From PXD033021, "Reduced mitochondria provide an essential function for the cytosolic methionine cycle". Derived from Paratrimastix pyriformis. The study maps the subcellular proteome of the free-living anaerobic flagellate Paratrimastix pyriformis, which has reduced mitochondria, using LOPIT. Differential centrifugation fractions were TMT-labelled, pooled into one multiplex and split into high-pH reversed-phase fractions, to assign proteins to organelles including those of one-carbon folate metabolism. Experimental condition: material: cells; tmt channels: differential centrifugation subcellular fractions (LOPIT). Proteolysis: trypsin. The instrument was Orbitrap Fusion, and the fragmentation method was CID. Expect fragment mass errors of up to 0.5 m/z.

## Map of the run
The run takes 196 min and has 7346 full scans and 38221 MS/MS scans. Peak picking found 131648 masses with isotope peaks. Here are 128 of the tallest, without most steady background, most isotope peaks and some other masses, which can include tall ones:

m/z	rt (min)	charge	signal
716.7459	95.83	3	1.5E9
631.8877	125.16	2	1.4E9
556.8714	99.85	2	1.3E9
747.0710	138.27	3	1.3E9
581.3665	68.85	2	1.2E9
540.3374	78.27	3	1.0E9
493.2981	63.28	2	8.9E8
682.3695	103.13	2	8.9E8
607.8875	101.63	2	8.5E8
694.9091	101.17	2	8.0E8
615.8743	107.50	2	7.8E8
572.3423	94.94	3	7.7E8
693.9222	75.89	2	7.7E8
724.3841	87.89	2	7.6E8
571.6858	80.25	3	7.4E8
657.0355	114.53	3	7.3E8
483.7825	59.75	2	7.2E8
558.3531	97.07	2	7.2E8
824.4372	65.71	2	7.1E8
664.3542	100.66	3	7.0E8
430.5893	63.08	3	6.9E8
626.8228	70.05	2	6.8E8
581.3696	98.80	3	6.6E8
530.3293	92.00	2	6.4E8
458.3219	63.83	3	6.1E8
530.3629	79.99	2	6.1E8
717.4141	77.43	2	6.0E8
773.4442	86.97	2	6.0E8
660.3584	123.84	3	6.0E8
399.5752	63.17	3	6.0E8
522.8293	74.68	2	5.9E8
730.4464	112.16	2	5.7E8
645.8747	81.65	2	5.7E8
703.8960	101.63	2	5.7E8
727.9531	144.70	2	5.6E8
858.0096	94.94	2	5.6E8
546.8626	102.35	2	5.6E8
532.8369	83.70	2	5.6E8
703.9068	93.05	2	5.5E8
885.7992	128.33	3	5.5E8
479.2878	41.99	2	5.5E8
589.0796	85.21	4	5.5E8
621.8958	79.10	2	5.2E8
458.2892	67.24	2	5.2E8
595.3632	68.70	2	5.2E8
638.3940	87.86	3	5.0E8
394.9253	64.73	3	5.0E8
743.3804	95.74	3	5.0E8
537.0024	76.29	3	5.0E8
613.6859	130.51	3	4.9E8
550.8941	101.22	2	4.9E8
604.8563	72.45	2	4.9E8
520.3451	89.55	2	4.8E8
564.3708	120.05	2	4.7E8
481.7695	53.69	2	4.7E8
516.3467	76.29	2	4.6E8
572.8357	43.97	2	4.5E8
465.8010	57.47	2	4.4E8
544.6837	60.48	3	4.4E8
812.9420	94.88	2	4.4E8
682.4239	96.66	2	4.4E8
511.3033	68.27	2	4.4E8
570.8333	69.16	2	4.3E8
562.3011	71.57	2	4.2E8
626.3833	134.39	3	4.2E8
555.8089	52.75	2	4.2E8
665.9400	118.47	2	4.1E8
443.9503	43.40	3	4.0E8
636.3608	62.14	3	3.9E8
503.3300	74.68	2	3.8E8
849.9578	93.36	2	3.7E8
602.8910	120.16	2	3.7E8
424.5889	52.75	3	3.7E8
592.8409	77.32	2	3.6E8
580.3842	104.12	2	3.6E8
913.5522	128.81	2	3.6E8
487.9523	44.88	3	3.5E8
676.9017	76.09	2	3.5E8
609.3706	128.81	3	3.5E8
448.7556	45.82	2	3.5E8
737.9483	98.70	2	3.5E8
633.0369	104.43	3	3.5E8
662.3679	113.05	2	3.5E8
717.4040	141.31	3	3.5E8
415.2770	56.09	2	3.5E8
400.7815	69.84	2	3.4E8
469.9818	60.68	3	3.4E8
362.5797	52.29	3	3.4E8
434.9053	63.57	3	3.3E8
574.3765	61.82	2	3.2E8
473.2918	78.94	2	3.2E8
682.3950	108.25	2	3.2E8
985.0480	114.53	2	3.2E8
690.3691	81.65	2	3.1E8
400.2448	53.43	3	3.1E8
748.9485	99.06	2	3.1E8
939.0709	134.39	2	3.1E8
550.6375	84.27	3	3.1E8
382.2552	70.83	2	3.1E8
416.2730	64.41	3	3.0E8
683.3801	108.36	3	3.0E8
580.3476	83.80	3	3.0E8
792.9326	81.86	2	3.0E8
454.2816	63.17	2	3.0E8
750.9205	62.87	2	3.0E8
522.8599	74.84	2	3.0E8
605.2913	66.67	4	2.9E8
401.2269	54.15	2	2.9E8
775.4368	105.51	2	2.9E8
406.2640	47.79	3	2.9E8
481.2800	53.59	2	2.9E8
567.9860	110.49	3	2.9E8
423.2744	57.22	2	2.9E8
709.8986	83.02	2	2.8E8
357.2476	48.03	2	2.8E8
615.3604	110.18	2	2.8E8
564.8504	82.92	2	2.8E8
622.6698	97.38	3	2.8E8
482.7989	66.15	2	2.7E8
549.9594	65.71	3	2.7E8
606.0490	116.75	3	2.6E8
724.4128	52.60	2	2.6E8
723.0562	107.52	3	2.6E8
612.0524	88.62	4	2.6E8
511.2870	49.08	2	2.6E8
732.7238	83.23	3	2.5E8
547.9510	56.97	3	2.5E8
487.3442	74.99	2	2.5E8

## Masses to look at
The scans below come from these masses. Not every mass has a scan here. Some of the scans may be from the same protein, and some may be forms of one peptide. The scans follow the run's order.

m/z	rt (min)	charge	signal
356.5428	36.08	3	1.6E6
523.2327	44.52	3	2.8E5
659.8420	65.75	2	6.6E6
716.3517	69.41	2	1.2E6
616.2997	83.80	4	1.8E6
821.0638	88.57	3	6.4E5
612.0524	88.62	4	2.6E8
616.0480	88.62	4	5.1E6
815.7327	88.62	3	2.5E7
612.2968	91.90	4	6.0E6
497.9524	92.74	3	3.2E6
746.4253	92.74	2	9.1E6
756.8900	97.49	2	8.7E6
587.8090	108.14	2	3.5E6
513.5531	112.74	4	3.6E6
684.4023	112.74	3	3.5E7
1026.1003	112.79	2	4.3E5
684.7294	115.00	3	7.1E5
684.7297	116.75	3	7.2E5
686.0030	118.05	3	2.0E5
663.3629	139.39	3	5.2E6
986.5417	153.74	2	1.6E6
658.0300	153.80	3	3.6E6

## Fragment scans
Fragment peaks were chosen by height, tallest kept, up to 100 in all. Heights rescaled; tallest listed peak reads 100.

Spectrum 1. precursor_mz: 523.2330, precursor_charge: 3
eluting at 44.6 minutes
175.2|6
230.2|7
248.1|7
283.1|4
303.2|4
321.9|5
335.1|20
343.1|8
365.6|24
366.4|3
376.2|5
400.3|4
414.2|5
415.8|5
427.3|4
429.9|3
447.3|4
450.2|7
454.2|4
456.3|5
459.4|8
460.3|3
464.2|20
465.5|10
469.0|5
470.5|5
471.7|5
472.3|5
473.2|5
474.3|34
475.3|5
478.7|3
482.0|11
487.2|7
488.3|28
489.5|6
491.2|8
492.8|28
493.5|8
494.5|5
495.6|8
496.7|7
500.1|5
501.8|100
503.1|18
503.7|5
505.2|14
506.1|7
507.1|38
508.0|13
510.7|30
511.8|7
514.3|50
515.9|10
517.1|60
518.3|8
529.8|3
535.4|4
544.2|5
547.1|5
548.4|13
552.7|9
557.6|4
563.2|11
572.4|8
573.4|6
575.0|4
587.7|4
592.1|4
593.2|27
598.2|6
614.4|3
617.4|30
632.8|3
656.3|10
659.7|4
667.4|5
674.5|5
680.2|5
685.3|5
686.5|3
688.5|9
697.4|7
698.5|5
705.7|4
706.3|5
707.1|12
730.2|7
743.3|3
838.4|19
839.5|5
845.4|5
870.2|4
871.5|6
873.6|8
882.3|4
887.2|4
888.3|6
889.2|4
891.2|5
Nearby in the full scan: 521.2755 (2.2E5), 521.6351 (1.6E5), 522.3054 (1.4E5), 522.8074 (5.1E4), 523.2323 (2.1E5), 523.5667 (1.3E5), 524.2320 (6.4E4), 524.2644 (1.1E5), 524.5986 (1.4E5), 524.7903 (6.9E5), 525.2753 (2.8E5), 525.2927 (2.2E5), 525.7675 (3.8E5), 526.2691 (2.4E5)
Identified fragments: 175.2 -> y1, 335.1 -> y2, 464.2 -> y3, 593.2 -> y4, 730.2 -> y5, 365.6 -> y5^2, 450.2 -> b2, 563.2 -> b3, 838.4 -> b5, 488.3 -> b6^2, 552.7 -> b7^2, 617.4 -> b8^2, 688.5 -> b9-18^2, 517.1 -> p-18^3, 839.5 -> b5 M+1
Sequence: [+229.1629]-YGIC[+57.0215]DHEEC[+57.0215]R
Chance of being right: 99%
Could also be: none
Protein: 40S ribosomal protein S15a (PAPYR_7489, A0ABQ8UJZ8)

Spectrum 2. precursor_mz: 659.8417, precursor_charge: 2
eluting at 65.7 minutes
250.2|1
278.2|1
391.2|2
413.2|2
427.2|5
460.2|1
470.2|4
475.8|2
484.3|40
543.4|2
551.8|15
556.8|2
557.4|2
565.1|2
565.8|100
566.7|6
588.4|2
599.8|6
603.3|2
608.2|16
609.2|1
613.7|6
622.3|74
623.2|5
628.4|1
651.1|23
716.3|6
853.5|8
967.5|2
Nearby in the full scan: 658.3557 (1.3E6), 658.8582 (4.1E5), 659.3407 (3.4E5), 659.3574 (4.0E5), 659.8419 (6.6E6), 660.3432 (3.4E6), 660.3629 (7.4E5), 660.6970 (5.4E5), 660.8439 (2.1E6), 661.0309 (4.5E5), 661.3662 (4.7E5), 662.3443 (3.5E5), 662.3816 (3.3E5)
Identified fragments: 460.2 -> b2, 588.4 -> b3, 716.3 -> b4, 853.5 -> b5, 427.2 -> b5^2, 967.5 -> b6, 484.3 -> b6^2, 565.8 -> b7^2, 622.3 -> b8^2, 651.1 -> p-18^2
Sequence: [+229.1629]-VMQQHNYIG
Chance of being right: 99%
Could also be: none
Protein: 40S ribosomal protein S15a (PAPYR_7489, A0ABQ8UJZ8)

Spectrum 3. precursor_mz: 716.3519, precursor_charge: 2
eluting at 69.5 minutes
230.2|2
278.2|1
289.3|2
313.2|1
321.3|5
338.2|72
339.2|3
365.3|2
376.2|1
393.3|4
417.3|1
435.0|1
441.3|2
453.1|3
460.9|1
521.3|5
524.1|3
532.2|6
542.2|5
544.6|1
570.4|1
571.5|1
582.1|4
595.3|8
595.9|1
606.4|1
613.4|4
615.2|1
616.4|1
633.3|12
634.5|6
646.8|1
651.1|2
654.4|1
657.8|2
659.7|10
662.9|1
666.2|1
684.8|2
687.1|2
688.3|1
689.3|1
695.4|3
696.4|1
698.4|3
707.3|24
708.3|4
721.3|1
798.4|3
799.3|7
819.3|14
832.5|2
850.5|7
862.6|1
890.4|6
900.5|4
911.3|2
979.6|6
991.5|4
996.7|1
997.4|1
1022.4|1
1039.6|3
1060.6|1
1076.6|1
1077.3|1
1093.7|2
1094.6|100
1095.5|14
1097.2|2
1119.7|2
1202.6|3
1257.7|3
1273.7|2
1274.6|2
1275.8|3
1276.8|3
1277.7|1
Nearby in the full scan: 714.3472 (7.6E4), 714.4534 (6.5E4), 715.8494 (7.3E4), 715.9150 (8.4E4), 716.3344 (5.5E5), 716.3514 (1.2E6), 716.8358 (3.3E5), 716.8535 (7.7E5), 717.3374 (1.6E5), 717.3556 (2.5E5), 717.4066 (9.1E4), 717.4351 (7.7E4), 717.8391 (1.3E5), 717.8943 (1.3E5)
Identified fragments: 338.2 -> y2, 798.4 -> y6, 1039.6 -> y8, 393.3 -> b1, 521.3 -> b2, 634.5 -> b3, 850.5 -> b5, 979.6 -> b6, 1094.6 -> b7, 1257.7 -> b8, 321.3 -> y2-17, 707.3 -> p-18^2, 1095.5 -> b7 M+1
Sequence: [+229.1629]-YQISEEDYR
Chance of being right: 99%
Could also be: none
Protein: Tubulin-folding cofactor B (PAPYR_750, A0ABQ8V0Z0)

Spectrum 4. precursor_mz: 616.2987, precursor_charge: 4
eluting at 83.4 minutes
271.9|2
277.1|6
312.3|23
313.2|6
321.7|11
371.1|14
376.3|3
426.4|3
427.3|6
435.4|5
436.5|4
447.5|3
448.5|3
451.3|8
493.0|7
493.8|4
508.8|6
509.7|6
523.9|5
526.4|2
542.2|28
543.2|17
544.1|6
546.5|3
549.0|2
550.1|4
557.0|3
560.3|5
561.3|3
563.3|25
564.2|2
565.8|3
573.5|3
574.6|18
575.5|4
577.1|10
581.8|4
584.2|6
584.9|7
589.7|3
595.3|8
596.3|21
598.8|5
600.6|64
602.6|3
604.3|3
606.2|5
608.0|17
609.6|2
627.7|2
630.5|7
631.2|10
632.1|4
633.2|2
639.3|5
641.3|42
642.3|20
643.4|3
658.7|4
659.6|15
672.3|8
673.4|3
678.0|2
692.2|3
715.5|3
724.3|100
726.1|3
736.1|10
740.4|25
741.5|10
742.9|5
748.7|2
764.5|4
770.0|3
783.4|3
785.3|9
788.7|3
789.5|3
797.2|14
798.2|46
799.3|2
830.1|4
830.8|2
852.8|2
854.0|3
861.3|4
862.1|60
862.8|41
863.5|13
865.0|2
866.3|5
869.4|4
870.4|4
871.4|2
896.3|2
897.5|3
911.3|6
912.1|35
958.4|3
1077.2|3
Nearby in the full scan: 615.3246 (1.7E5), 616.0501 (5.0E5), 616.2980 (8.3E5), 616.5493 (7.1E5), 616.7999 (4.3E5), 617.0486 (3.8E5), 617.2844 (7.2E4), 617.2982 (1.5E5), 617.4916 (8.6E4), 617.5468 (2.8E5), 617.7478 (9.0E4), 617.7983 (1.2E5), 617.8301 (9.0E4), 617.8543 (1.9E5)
Identified fragments: 312.3 -> y2, 427.3 -> y3, 542.2 -> y4, 641.3 -> y5, 740.4 -> y6, 869.4 -> y7, 604.3 -> b3, 870.4 -> b5, 574.6 -> b7^2, 631.2 -> b8^2, 659.6 -> b9^2, 724.3 -> b10^2, 862.1 -> b12^2, 797.2 -> y13^2 or b11^2, 642.3 -> y5 M+1, 741.5 -> y6 M+1, 871.4 -> b5 M+1
Sequence: [+229.1629]-VM[+15.9949]QQ[+0.9840]HNYIGEFEVVDDHR
Chance of being right: 50%
Could also be: [+229.1629]-VM[+15.9949]QQHN[+0.9840]YIGEFEVVDDHR, probability 30%; [+229.1629]-VM[+15.9949]Q[+0.9840]QHNYIGEFEVVDDHR, probability 10%
The peaks do not settle the modification site.
Protein: 40S ribosomal protein S15a (PAPYR_7489, A0ABQ8UJZ8)

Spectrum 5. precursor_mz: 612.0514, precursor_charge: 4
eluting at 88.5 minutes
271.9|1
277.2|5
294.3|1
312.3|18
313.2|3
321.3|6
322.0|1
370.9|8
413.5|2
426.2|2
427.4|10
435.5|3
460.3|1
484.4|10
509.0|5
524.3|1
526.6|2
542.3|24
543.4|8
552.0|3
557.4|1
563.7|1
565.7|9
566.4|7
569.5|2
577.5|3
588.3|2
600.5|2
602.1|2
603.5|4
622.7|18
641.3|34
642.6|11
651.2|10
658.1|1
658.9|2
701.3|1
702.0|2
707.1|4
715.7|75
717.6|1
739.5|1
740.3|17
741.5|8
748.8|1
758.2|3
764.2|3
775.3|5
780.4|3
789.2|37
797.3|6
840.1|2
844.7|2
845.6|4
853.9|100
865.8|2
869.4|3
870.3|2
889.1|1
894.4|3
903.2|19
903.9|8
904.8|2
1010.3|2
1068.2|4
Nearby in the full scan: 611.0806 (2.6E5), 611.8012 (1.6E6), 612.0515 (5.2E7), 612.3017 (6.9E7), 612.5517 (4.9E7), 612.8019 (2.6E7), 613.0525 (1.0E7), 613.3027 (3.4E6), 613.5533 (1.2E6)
Compared with scan 2, the neutral mass is about 1126.51 Da heavier. The peaks in common include scan 2's b6^2, b7^2 and b8^2.
Identified fragments: 312.3 -> y2, 542.3 -> y4, 641.3 -> y5, 321.3 -> y5^2, 370.9 -> y6^2, 869.4 -> y7, 435.5 -> y7^2, 509.0 -> y8^2, 797.3 -> y13^2, 484.4 -> b6^2, 565.7 -> b7^2, 622.7 -> b8^2, 651.2 -> b9^2, 715.7 -> b10^2, 789.2 -> b11^2, 853.9 -> b12^2, 903.2 -> b13^2, 427.4 -> y3 or b5^2, 740.3 -> y6 or y12^2, 543.4 -> y4 M+1, 870.3 -> y7 M+1
Sequence: [+229.1629]-VMQQHNYIGEFEVVDDHR
Chance of being right: 99%
Could also be: none
Protein: 40S ribosomal protein S15a (PAPYR_7489, A0ABQ8UJZ8)

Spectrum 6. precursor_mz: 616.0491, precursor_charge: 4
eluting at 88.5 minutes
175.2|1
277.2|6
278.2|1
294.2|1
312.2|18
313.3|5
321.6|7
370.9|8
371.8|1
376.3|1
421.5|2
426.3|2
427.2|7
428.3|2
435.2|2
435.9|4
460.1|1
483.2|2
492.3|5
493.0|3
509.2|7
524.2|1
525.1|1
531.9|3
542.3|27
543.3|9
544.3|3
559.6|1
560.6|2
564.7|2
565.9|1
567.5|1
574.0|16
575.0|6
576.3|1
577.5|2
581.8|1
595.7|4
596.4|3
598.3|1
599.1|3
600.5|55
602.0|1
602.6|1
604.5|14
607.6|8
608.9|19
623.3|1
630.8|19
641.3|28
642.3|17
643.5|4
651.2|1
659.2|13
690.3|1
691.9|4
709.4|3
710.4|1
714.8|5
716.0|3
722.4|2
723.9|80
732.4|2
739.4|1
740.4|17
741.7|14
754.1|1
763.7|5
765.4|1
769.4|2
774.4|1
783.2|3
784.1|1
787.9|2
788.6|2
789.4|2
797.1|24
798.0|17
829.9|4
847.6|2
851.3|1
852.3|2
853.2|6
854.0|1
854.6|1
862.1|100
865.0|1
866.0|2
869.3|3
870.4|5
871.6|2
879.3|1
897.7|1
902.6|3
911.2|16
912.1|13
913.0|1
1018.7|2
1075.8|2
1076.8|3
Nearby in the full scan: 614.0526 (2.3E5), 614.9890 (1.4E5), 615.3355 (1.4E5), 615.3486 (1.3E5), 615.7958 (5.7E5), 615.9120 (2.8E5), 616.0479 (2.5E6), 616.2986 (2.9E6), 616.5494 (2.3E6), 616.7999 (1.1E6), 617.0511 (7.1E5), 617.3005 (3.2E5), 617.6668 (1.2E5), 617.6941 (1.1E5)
Relative to scan 5, this peptide measures about 15.99 Da heavier. Recurring here: scan 5's y2, y4, y5 and y6^2. Moved by the same mass, divided by the ion's charge: scan 5's b6^2 to 492.3, b7^2 to 574.0, b8^2 to 630.8, b9^2 to 659.2, b13^2 to 911.2.
Identified fragments: 312.2 -> y2, 427.2 -> y3, 542.3 -> y4, 641.3 -> y5, 740.4 -> y6, 370.9 -> y6^2, 732.4 -> b4, 492.3 -> b6^2, 574.0 -> b7^2, 630.8 -> b8^2, 659.2 -> b9^2, 911.2 -> b13^2, 722.4 -> y6-18, 797.1 -> b11^2 or y13^2, 428.3 -> y3 M+1, 543.3 -> y4 M+1
Sequence: [+229.1629]-VM[+15.9949]QQHNYIGEFEVVDDHR
Chance of being right: 99%
Could also be: none
Protein: 40S ribosomal protein S15a (PAPYR_7489, A0ABQ8UJZ8)

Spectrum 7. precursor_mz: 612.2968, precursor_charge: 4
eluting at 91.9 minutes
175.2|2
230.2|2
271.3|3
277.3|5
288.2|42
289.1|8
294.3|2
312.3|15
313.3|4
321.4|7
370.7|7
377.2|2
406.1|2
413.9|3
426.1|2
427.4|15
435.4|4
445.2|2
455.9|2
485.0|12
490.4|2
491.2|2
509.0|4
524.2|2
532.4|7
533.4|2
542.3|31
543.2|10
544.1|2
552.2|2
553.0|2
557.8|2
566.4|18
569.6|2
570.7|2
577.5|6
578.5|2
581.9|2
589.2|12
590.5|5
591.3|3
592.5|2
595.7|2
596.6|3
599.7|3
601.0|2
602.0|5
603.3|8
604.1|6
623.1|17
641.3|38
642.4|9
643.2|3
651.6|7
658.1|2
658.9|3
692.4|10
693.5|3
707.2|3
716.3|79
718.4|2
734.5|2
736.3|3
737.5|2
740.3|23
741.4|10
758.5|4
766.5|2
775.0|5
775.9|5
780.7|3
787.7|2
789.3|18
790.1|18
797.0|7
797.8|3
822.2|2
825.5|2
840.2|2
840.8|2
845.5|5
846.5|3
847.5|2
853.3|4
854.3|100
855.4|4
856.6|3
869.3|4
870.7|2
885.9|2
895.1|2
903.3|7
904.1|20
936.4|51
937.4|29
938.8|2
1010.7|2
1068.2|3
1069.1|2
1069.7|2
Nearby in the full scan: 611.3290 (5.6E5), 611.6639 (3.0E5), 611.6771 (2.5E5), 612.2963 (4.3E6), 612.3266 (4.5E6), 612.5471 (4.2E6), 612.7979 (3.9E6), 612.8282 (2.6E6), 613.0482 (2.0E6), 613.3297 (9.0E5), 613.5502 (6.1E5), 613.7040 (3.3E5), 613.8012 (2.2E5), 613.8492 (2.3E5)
Compared with scan 5, this peptide measures about 0.98 Da heavier. Shared peaks include that scan's b8^2, b11^2, b12^2, y2, y4, y5 and y7.
Identified fragments: 312.3 -> y2, 542.3 -> y4, 641.3 -> y5, 740.3 -> y6, 869.3 -> y7, 602.0 -> y10^2, 853.3 -> b5, 485.0 -> b6^2, 566.4 -> b7^2, 623.1 -> b8^2, 789.3 -> b11^2, 854.3 -> b12^2, 1010.7 -> b15^2, 1068.2 -> b16^2, 524.2 -> y4-18, 427.4 -> y3 or b5^2, 716.3 -> b4 or b10^2, 543.2 -> y4 M+1, 642.4 -> y5 M+1, 741.4 -> y6 M+1
Sequence: [+229.1629]-VMQQHN[+0.9840]YIGEFEVVDDHR
Chance of being right: 50%
Could also be: [+229.1629]-VMQ[+0.9840]QHNYIGEFEVVDDHR, probability 40%; [+229.1629]-VMQQ[+0.9840]HNYIGEFEVVDDHR, probability 5%
The peaks do not settle the modification site.
Protein: 40S ribosomal protein S15a (PAPYR_7489, A0ABQ8UJZ8)

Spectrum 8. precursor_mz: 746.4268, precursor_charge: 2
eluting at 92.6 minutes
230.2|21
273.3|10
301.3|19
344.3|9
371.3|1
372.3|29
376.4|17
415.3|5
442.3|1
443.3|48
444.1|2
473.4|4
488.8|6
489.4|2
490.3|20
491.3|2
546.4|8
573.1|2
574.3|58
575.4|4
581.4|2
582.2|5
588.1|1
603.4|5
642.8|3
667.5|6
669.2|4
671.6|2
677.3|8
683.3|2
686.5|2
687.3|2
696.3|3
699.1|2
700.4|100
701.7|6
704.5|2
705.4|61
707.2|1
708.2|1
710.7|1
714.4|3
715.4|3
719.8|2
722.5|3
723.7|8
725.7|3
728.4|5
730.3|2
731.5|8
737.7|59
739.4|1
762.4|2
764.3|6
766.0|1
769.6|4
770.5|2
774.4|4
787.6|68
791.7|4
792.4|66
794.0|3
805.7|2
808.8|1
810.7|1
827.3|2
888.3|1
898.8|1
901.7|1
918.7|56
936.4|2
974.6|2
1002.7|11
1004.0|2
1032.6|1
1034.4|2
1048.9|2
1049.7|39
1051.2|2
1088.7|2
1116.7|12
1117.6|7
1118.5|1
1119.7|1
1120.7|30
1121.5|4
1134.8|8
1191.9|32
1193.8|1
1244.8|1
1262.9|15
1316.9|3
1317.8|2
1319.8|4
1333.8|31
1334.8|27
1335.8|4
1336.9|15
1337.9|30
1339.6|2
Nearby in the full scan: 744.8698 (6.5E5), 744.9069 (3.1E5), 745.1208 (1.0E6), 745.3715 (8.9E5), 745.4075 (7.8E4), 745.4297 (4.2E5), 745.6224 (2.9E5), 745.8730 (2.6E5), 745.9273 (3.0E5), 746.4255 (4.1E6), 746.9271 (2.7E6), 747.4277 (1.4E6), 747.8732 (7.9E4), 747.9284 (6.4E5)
Identified fragments: 376.4 -> y1, 490.3 -> y2, 603.4 -> y3, 700.4 -> y4, 787.6 -> y5, 918.7 -> y6, 1049.7 -> y7, 1120.7 -> y8, 1191.9 -> y9, 301.3 -> b1, 372.3 -> b2, 443.3 -> b3, 574.3 -> b4, 705.4 -> b5, 792.4 -> b6, 1002.7 -> b8, 1116.7 -> b9, 473.4 -> y2-17, 769.6 -> y5-18, 774.4 -> b6-18, 273.3 -> a1, 344.3 -> a2, 415.3 -> a3, 546.4 -> a4, 974.6 -> a8, 1088.7 -> a9, 737.7 -> p-18^2, 444.1 -> b3 M+1, 491.3 -> y2 M+1, 575.4 -> b4 M+1, 1117.6 -> b9 M+1, 1121.5 -> y8 M+1
Sequence: [+229.1629]-AAAMMSPLNK[+229.1629]
Chance of being right: 99%
Could also be: none
Protein: V-type proton ATPase subunit H (PAPYR_4911, A0ABQ8UIR4)

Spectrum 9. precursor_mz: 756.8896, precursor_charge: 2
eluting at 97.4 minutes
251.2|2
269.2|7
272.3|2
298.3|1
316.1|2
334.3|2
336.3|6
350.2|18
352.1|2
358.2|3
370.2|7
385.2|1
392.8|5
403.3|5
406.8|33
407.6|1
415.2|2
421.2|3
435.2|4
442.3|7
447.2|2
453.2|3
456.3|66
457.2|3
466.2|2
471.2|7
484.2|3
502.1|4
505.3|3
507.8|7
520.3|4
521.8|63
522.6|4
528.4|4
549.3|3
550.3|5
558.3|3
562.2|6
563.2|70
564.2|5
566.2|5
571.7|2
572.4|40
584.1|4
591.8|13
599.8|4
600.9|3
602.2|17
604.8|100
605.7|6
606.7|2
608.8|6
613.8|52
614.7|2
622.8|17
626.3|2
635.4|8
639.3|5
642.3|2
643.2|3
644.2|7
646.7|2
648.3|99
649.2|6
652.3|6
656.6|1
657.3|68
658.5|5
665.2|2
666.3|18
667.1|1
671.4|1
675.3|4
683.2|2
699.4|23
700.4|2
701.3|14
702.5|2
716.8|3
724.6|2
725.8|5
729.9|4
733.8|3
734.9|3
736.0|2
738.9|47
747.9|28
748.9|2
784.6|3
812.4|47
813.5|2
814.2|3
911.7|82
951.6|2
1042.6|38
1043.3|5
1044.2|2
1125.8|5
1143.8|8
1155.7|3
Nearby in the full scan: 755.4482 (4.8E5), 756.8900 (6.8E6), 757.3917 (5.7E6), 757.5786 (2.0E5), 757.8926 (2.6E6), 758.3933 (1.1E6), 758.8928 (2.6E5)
Identified fragments: 269.2 -> y2, 370.2 -> y3, 471.2 -> y4, 602.2 -> y5, 701.3 -> y6, 358.2 -> b1, 505.3 -> b2, 562.2 -> b3, 699.4 -> b4, 812.4 -> b5, 406.8 -> b5^2, 456.3 -> b6^2, 1042.6 -> b7, 521.8 -> b7^2, 572.4 -> b8^2, 622.8 -> b9^2, 666.3 -> b10^2, 251.2 -> y2-18, 352.1 -> y3-18, 453.2 -> y4-18, 747.9 -> p-18^2, 700.4 -> b4 M+1, 702.5 -> y6 M+1, 813.5 -> b5 M+1
Sequence: [+229.1629]-QFGHIVMTTSY
Chance of being right: 99%
Could also be: none
Protein: 40S ribosomal protein S15a (PAPYR_7489, A0ABQ8UJZ8)

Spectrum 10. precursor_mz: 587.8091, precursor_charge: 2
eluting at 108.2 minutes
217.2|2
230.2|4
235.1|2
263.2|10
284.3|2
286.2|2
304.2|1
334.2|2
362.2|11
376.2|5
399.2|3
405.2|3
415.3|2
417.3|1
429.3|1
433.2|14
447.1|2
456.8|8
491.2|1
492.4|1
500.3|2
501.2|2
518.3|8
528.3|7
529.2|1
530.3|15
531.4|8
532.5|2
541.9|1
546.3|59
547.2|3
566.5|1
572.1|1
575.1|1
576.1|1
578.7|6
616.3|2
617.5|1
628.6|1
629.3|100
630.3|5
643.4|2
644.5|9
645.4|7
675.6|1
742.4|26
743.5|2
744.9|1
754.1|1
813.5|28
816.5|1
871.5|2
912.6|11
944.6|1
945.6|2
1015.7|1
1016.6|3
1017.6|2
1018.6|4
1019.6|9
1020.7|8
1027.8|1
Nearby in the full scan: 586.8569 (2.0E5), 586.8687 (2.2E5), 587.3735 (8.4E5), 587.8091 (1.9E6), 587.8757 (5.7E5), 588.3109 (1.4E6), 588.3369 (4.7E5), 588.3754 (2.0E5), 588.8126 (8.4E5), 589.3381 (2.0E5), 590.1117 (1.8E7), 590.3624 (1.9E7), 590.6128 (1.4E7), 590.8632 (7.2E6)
Identified fragments: 629.3 -> y5, 742.4 -> y6, 813.5 -> y7, 912.6 -> y8, 456.8 -> y8^2, 263.2 -> b2, 362.2 -> b3, 433.2 -> b4, 546.3 -> b5, 286.2 -> y2-18, 399.2 -> y3-18, 415.3 -> b4-18, 528.3 -> b5-18, 235.1 -> a2, 334.2 -> a3, 405.2 -> a4, 518.3 -> a5, 578.7 -> p-18^2, 529.2 -> b5-18 M+1, 547.2 -> b5 M+1, 630.3 -> y5 M+1, 743.5 -> y6 M+1
Sequence: FDVALPDIER
Chance of being right: 99%
Could also be: none
Protein: 40S ribosomal protein S15a (PAPYR_7489, A0ABQ8UJZ8)

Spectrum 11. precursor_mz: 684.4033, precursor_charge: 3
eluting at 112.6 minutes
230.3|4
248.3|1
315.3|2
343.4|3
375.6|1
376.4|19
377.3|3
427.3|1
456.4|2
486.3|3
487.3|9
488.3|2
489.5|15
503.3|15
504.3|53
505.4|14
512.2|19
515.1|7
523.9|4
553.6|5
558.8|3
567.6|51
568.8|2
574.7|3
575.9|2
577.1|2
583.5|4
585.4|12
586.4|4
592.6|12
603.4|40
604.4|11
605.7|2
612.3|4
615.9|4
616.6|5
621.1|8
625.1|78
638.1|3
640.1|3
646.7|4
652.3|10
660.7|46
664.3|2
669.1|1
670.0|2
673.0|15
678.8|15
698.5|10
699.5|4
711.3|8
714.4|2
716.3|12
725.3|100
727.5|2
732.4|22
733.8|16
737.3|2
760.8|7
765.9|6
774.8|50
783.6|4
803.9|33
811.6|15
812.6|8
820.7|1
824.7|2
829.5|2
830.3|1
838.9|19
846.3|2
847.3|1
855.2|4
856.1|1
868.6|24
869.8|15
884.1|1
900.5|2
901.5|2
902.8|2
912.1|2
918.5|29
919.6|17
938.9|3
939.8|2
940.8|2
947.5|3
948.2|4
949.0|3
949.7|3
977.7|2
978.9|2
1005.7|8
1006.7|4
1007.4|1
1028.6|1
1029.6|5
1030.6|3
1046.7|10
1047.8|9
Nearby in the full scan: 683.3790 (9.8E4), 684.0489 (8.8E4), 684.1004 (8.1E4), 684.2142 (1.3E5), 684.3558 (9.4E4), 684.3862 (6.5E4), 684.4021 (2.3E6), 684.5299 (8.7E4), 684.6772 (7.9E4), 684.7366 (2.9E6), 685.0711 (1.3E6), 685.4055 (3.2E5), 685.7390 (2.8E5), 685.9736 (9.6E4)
Identified fragments: 376.4 -> y1, 504.3 -> y2, 603.4 -> y3, 732.4 -> y4, 918.5 -> y6, 1046.7 -> y7, 523.9 -> y7^2, 592.6 -> y8^2, 621.1 -> y9^2, 733.8 -> y11^2, 855.2 -> y13^2, 343.4 -> b1, 456.4 -> b2, 585.4 -> b3, 698.5 -> b4, 811.6 -> b5, 868.6 -> b6, 1005.7 -> b7, 503.3 -> b7^2, 567.6 -> b8^2, 625.1 -> b9^2, 660.7 -> b10^2, 725.3 -> b11^2, 774.8 -> b12^2, 838.9 -> b13^2, 486.3 -> y2-18, 487.3 -> y2-17, 714.4 -> y4-18, 901.5 -> y6-17, 315.3 -> a1, 783.6 -> a5, 678.8 -> p-18^3, 377.3 -> y1 M+1, 488.3 -> y2-17 M+1, 505.4 -> y2 M+1, 604.4 -> y3 M+1, 699.5 -> b4 M+1, 812.6 -> b5 M+1, 919.6 -> y6 M+1, 1006.7 -> b7 M+1
Sequence: [+229.1629]-ILELLGHQDAEVQK[+229.1629]
Chance of being right: 99%
Could also be: none
Protein: V-type proton ATPase subunit H (PAPYR_4911, A0ABQ8UIR4)

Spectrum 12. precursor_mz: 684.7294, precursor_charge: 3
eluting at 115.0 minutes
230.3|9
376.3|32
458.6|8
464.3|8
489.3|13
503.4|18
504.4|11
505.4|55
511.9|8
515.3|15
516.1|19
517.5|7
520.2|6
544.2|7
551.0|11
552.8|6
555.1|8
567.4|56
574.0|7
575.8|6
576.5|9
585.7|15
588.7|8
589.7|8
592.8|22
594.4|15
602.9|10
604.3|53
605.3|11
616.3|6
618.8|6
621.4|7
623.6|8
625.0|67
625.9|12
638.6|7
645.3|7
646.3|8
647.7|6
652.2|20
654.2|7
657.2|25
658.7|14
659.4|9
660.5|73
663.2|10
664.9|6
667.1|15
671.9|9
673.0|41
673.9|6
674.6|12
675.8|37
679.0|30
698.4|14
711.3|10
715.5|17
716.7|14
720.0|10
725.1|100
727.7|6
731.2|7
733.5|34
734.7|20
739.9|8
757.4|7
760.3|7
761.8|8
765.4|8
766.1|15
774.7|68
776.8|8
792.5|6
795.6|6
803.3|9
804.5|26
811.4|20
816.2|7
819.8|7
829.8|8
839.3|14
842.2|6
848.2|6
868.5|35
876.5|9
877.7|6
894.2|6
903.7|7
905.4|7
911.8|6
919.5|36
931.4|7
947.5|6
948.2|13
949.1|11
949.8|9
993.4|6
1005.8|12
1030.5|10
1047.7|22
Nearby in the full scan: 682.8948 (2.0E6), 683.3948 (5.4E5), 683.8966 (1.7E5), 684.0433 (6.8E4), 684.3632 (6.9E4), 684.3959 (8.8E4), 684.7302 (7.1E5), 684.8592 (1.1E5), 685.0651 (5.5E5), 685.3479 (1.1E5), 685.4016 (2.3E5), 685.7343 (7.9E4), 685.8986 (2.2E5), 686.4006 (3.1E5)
Compared with scan 11, the neutral mass is about 0.98 Da heavier. Shared peaks include scan 11's b9^2, b10^2, b11^2, b12^2, b13^2, y1, y8^2 and y9^2.
Identified fragments: 376.3 -> y1, 505.4 -> y2, 604.3 -> y3, 733.5 -> y4, 804.5 -> y5, 919.5 -> y6, 1047.7 -> y7, 592.8 -> y8^2, 621.4 -> y9^2, 734.7 -> y11^2, 698.4 -> b4, 811.4 -> b5, 868.5 -> b6, 1005.8 -> b7, 503.4 -> b7^2, 567.4 -> b8^2, 625.0 -> b9^2, 660.5 -> b10^2, 725.1 -> b11^2, 774.7 -> b12^2, 839.3 -> b13^2, 679.0 -> p-18^3, 605.3 -> y3 M+1
Sequence: [+229.1629]-ILELLGHQDAEVQ[+0.9840]K[+229.1629]
Chance of being right: 99%
Could also be: none
Protein: V-type proton ATPase subunit H (PAPYR_4911, A0ABQ8UIR4)

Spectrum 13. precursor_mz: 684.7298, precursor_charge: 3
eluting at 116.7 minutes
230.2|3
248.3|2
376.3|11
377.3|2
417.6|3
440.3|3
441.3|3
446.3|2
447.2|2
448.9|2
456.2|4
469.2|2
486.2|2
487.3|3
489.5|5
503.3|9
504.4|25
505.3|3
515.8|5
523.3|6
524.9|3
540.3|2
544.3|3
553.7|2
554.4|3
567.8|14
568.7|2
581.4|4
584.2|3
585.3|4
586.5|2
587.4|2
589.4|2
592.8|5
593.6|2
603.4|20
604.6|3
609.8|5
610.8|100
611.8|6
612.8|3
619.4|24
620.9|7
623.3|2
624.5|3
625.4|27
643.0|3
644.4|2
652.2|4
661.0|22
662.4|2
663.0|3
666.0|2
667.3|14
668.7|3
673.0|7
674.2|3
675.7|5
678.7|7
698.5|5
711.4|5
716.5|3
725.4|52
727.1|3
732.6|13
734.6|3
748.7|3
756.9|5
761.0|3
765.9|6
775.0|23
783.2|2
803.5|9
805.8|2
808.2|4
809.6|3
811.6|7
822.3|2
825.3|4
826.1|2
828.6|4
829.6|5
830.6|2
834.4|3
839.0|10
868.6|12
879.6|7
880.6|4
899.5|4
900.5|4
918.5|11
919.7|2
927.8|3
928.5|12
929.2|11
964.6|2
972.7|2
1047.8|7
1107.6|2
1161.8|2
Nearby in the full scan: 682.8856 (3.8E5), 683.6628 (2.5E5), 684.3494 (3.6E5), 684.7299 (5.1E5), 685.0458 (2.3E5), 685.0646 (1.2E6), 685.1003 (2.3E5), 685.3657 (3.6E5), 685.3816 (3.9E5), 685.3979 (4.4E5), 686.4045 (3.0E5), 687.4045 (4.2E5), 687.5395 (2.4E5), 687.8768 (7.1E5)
Same precursor as scan 12, but 2 min later. A modification may sit on another residue here, which would move the fragments between the two sites. The peaks in common include scan 12's b8^2, b9^2, b10^2, b11^2, b12^2, b13^2, y1 and y11^2.
Identified fragments: 376.3 -> y1, 504.4 -> y2, 603.4 -> y3, 732.6 -> y4, 803.5 -> y5, 918.5 -> y6, 734.6 -> y11^2, 698.5 -> b4, 811.6 -> b5, 868.6 -> b6, 503.3 -> b7^2, 567.8 -> b8^2, 625.4 -> b9^2, 661.0 -> b10^2, 725.4 -> b11^2, 775.0 -> b12^2, 839.0 -> b13^2, 377.3 -> y1 M+1, 505.3 -> y2 M+1, 604.6 -> y3 M+1
Sequence: [+229.1629]-ILELLGHQ[+0.9840]DAEVQK[+229.1629]
Chance of being right: 99%
Could also be: none
Protein: V-type proton ATPase subunit H (PAPYR_4911, A0ABQ8UIR4)

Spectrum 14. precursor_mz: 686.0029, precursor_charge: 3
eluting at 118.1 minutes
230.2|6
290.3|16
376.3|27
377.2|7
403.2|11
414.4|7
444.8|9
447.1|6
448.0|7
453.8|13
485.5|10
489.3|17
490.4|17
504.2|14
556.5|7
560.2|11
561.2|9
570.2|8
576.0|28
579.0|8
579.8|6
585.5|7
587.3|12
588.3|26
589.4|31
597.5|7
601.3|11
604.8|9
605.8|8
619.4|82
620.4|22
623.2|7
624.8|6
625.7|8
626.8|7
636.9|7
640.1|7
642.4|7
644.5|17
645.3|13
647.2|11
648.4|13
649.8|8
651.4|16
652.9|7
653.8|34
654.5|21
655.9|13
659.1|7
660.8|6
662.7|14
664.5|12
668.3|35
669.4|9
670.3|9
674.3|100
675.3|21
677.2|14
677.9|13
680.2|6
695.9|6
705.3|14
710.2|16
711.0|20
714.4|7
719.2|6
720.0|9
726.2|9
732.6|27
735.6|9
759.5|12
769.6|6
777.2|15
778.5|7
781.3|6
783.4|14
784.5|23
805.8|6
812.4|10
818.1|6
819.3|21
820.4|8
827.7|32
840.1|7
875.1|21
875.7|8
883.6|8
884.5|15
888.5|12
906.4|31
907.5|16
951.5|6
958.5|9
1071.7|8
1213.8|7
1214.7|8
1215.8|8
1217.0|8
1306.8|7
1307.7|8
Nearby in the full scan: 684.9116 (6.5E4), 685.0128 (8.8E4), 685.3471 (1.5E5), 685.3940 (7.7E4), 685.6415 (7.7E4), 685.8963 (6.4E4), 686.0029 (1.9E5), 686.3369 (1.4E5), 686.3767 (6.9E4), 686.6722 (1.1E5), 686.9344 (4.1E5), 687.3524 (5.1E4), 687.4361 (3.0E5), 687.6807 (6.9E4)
Identified fragments: 290.3 -> y2, 403.2 -> y3, 504.2 -> y4, 732.6 -> y6, 819.3 -> y7, 490.4 -> b2, 777.2 -> b12^2, 827.7 -> b13^2, 714.4 -> y6-18, 759.5 -> b5-18, 1306.8 -> b10-18, 653.8 -> b10-18^2, 875.1 -> b14-18^2, 576.0 -> y10^2 or b8^2, 601.3 -> y5-18 or b3-18, 888.5 -> b6-18 or y8-18, 906.4 -> y8 or b6, 680.2 -> p-18^3, 820.4 -> y7 M+1
Sequence: [+229.1629]-LFEASEDESSLDTLDR
Chance of being right: 99%
Could also be: none
Protein: Calpain catalytic domain-containing protein (PAPYR_2331, A0ABQ8UQ48)

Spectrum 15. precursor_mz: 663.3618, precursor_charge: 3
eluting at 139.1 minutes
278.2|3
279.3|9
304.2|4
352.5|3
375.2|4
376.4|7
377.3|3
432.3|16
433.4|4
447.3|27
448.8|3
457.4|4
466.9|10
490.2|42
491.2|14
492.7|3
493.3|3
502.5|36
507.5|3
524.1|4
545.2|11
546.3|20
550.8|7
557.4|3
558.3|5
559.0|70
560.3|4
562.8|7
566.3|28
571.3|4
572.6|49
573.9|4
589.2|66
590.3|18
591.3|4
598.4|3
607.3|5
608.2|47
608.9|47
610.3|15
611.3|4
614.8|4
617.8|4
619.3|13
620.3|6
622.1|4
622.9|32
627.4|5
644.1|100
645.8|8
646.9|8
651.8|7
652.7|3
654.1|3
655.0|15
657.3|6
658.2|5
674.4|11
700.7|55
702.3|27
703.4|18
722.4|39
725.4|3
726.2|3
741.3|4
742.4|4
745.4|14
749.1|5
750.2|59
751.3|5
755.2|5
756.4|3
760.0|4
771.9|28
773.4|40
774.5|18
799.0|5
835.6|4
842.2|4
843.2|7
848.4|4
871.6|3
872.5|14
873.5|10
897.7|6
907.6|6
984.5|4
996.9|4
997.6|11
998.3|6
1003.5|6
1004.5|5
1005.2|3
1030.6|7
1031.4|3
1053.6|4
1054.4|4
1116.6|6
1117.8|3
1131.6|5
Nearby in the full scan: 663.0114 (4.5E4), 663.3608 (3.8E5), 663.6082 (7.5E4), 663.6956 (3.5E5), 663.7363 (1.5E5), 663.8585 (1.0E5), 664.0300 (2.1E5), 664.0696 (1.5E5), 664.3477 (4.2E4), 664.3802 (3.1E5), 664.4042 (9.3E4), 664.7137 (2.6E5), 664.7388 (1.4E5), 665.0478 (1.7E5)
Identified fragments: 304.2 -> y2, 375.2 -> y3, 490.2 -> y4, 589.2 -> y5, 702.3 -> y6, 773.4 -> y7, 872.5 -> y8, 493.3 -> y9^2, 466.9 -> b6^2, 1003.5 -> b7, 502.5 -> b7^2, 1116.6 -> b8, 559.0 -> b8^2, 608.2 -> b9^2, 644.1 -> b10^2, 700.7 -> b11^2, 750.2 -> b12^2, 571.3 -> y5-18, 774.5 -> y7 M+1, 873.5 -> y8 M+1, 1004.5 -> b7 M+1, 1117.8 -> b8 M+1
Sequence: [+229.1629]-M[+15.9949]NVLNDALVAIVN[+0.9840]AER
Chance of being right: 95%
Could also be: none
Protein: 40S ribosomal protein S15a (PAPYR_7489, A0ABQ8UJZ8)

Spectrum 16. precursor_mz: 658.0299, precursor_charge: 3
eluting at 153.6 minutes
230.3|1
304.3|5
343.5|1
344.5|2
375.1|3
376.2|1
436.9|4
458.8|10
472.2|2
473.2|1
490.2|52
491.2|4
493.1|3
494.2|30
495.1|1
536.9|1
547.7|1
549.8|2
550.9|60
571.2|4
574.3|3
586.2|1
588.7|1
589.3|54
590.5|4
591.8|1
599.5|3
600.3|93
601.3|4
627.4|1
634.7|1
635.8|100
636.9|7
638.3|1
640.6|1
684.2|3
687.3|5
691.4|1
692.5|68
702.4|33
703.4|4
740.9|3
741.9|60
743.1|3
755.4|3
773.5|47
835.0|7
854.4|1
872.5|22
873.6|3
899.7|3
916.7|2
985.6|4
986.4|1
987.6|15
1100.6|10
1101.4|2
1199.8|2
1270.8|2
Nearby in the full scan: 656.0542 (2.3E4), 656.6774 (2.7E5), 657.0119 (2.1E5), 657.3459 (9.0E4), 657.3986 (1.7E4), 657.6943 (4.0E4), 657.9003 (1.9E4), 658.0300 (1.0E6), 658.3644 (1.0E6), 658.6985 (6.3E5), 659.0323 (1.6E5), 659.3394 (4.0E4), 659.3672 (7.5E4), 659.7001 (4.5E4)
Against scan 15, the neutral mass is about 16.00 Da lighter. Shared peaks include scan 15's y2, y3, y4, y5, y6, y7 and y8. Shifted by that mass, divided by the ion's charge: scan 15's b6^2 to 458.8, b7 to 987.6, b7^2 to 494.2, b8 to 1100.6, b8^2 to 550.9.
Identified fragments: 304.3 -> y2, 375.1 -> y3, 490.2 -> y4, 589.3 -> y5, 702.4 -> y6, 773.5 -> y7, 872.5 -> y8, 436.9 -> y8^2, 985.6 -> y9, 574.3 -> b3, 687.3 -> b4, 458.8 -> b6^2, 987.6 -> b7, 494.2 -> b7^2, 1100.6 -> b8, 550.9 -> b8^2, 1199.8 -> b9, 600.3 -> b9^2, 1270.8 -> b10, 635.8 -> b10^2, 692.5 -> b11^2, 741.9 -> b12^2, 835.0 -> b14^2, 899.7 -> b15^2, 472.2 -> y4-18, 571.2 -> y5-18, 755.4 -> y7-18, 491.2 -> y4 M+1, 590.5 -> y5 M+1, 703.4 -> y6 M+1, 873.6 -> y8 M+1, 986.4 -> y9 M+1
Sequence: [+229.1629]-MNVLNDALVAIVN[+0.9840]AER
Chance of being right: 90%
Could also be: none
Protein: 40S ribosomal protein S15a (PAPYR_7489, A0ABQ8UJZ8)

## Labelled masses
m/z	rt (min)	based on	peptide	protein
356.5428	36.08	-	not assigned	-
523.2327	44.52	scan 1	[+229.1629]-YGIC[+57.0215]DHEEC[+57.0215]R	40S ribosomal protein S15a (A0ABQ8UJZ8)
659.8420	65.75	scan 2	[+229.1629]-VMQQHNYIG	40S ribosomal protein S15a (A0ABQ8UJZ8)
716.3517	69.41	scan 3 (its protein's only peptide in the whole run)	[+229.1629]-YQISEEDYR	Tubulin-folding cofactor B (A0ABQ8V0Z0) (rests on one peptide)
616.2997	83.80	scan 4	[+229.1629]-VM[+15.9949]QQ[+0.9840]HNYIGEFEVVDDHR (site uncertain)	40S ribosomal protein S15a (A0ABQ8UJZ8)
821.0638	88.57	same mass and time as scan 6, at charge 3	[+229.1629]-VM[+15.9949]QQHNYIGEFEVVDDHR	40S ribosomal protein S15a (A0ABQ8UJZ8)
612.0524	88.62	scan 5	[+229.1629]-VMQQHNYIGEFEVVDDHR	40S ribosomal protein S15a (A0ABQ8UJZ8)
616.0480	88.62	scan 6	[+229.1629]-VM[+15.9949]QQHNYIGEFEVVDDHR	40S ribosomal protein S15a (A0ABQ8UJZ8)
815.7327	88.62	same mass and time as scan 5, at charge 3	[+229.1629]-VMQQHNYIGEFEVVDDHR	40S ribosomal protein S15a (A0ABQ8UJZ8)
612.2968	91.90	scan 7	[+229.1629]-VMQQHN[+0.9840]YIGEFEVVDDHR (site uncertain)	40S ribosomal protein S15a (A0ABQ8UJZ8)
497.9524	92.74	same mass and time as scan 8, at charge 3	[+229.1629]-AAAMMSPLNK[+229.1629]	V-type proton ATPase subunit H (A0ABQ8UIR4)
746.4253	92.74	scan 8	[+229.1629]-AAAMMSPLNK[+229.1629]	V-type proton ATPase subunit H (A0ABQ8UIR4)
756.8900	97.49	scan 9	[+229.1629]-QFGHIVMTTSY	40S ribosomal protein S15a (A0ABQ8UJZ8)
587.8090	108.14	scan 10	FDVALPDIER	40S ribosomal protein S15a (A0ABQ8UJZ8)
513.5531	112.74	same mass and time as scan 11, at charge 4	[+229.1629]-ILELLGHQDAEVQK[+229.1629]	V-type proton ATPase subunit H (A0ABQ8UIR4)
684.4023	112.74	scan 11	[+229.1629]-ILELLGHQDAEVQK[+229.1629]	V-type proton ATPase subunit H (A0ABQ8UIR4)
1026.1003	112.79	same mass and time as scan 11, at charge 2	[+229.1629]-ILELLGHQDAEVQK[+229.1629]	V-type proton ATPase subunit H (A0ABQ8UIR4)
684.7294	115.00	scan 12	[+229.1629]-ILELLGHQDAEVQ[+0.9840]K[+229.1629]	V-type proton ATPase subunit H (A0ABQ8UIR4)
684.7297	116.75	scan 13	[+229.1629]-ILELLGHQ[+0.9840]DAEVQK[+229.1629]	V-type proton ATPase subunit H (A0ABQ8UIR4)
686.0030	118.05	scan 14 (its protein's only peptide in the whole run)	[+229.1629]-LFEASEDESSLDTLDR	Calpain catalytic domain-containing protein (A0ABQ8UQ48) (rests on one peptide)
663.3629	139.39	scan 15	[+229.1629]-M[+15.9949]NVLNDALVAIVN[+0.9840]AER	40S ribosomal protein S15a (A0ABQ8UJZ8)
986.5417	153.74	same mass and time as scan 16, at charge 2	[+229.1629]-MNVLNDALVAIVN[+0.9840]AER	40S ribosomal protein S15a (A0ABQ8UJZ8)
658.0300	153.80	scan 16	[+229.1629]-MNVLNDALVAIVN[+0.9840]AER	40S ribosomal protein S15a (A0ABQ8UJZ8)

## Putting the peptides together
- Scans 1, 2, 4, 5, 6, 7, 9, 10, 15 and 16: 6 peptides of 40S ribosomal protein S15a (PAPYR_7489, A0ABQ8UJZ8). These scans cover residues 4-19, 40-57, 79-88 and 98-117 of its 130 residues.
- Scans 8, 11, 12 and 13: 2 peptides of V-type proton ATPase subunit H (PAPYR_4911, A0ABQ8UIR4). These scans cover residues 409-422 and 458-467 of its 478 residues.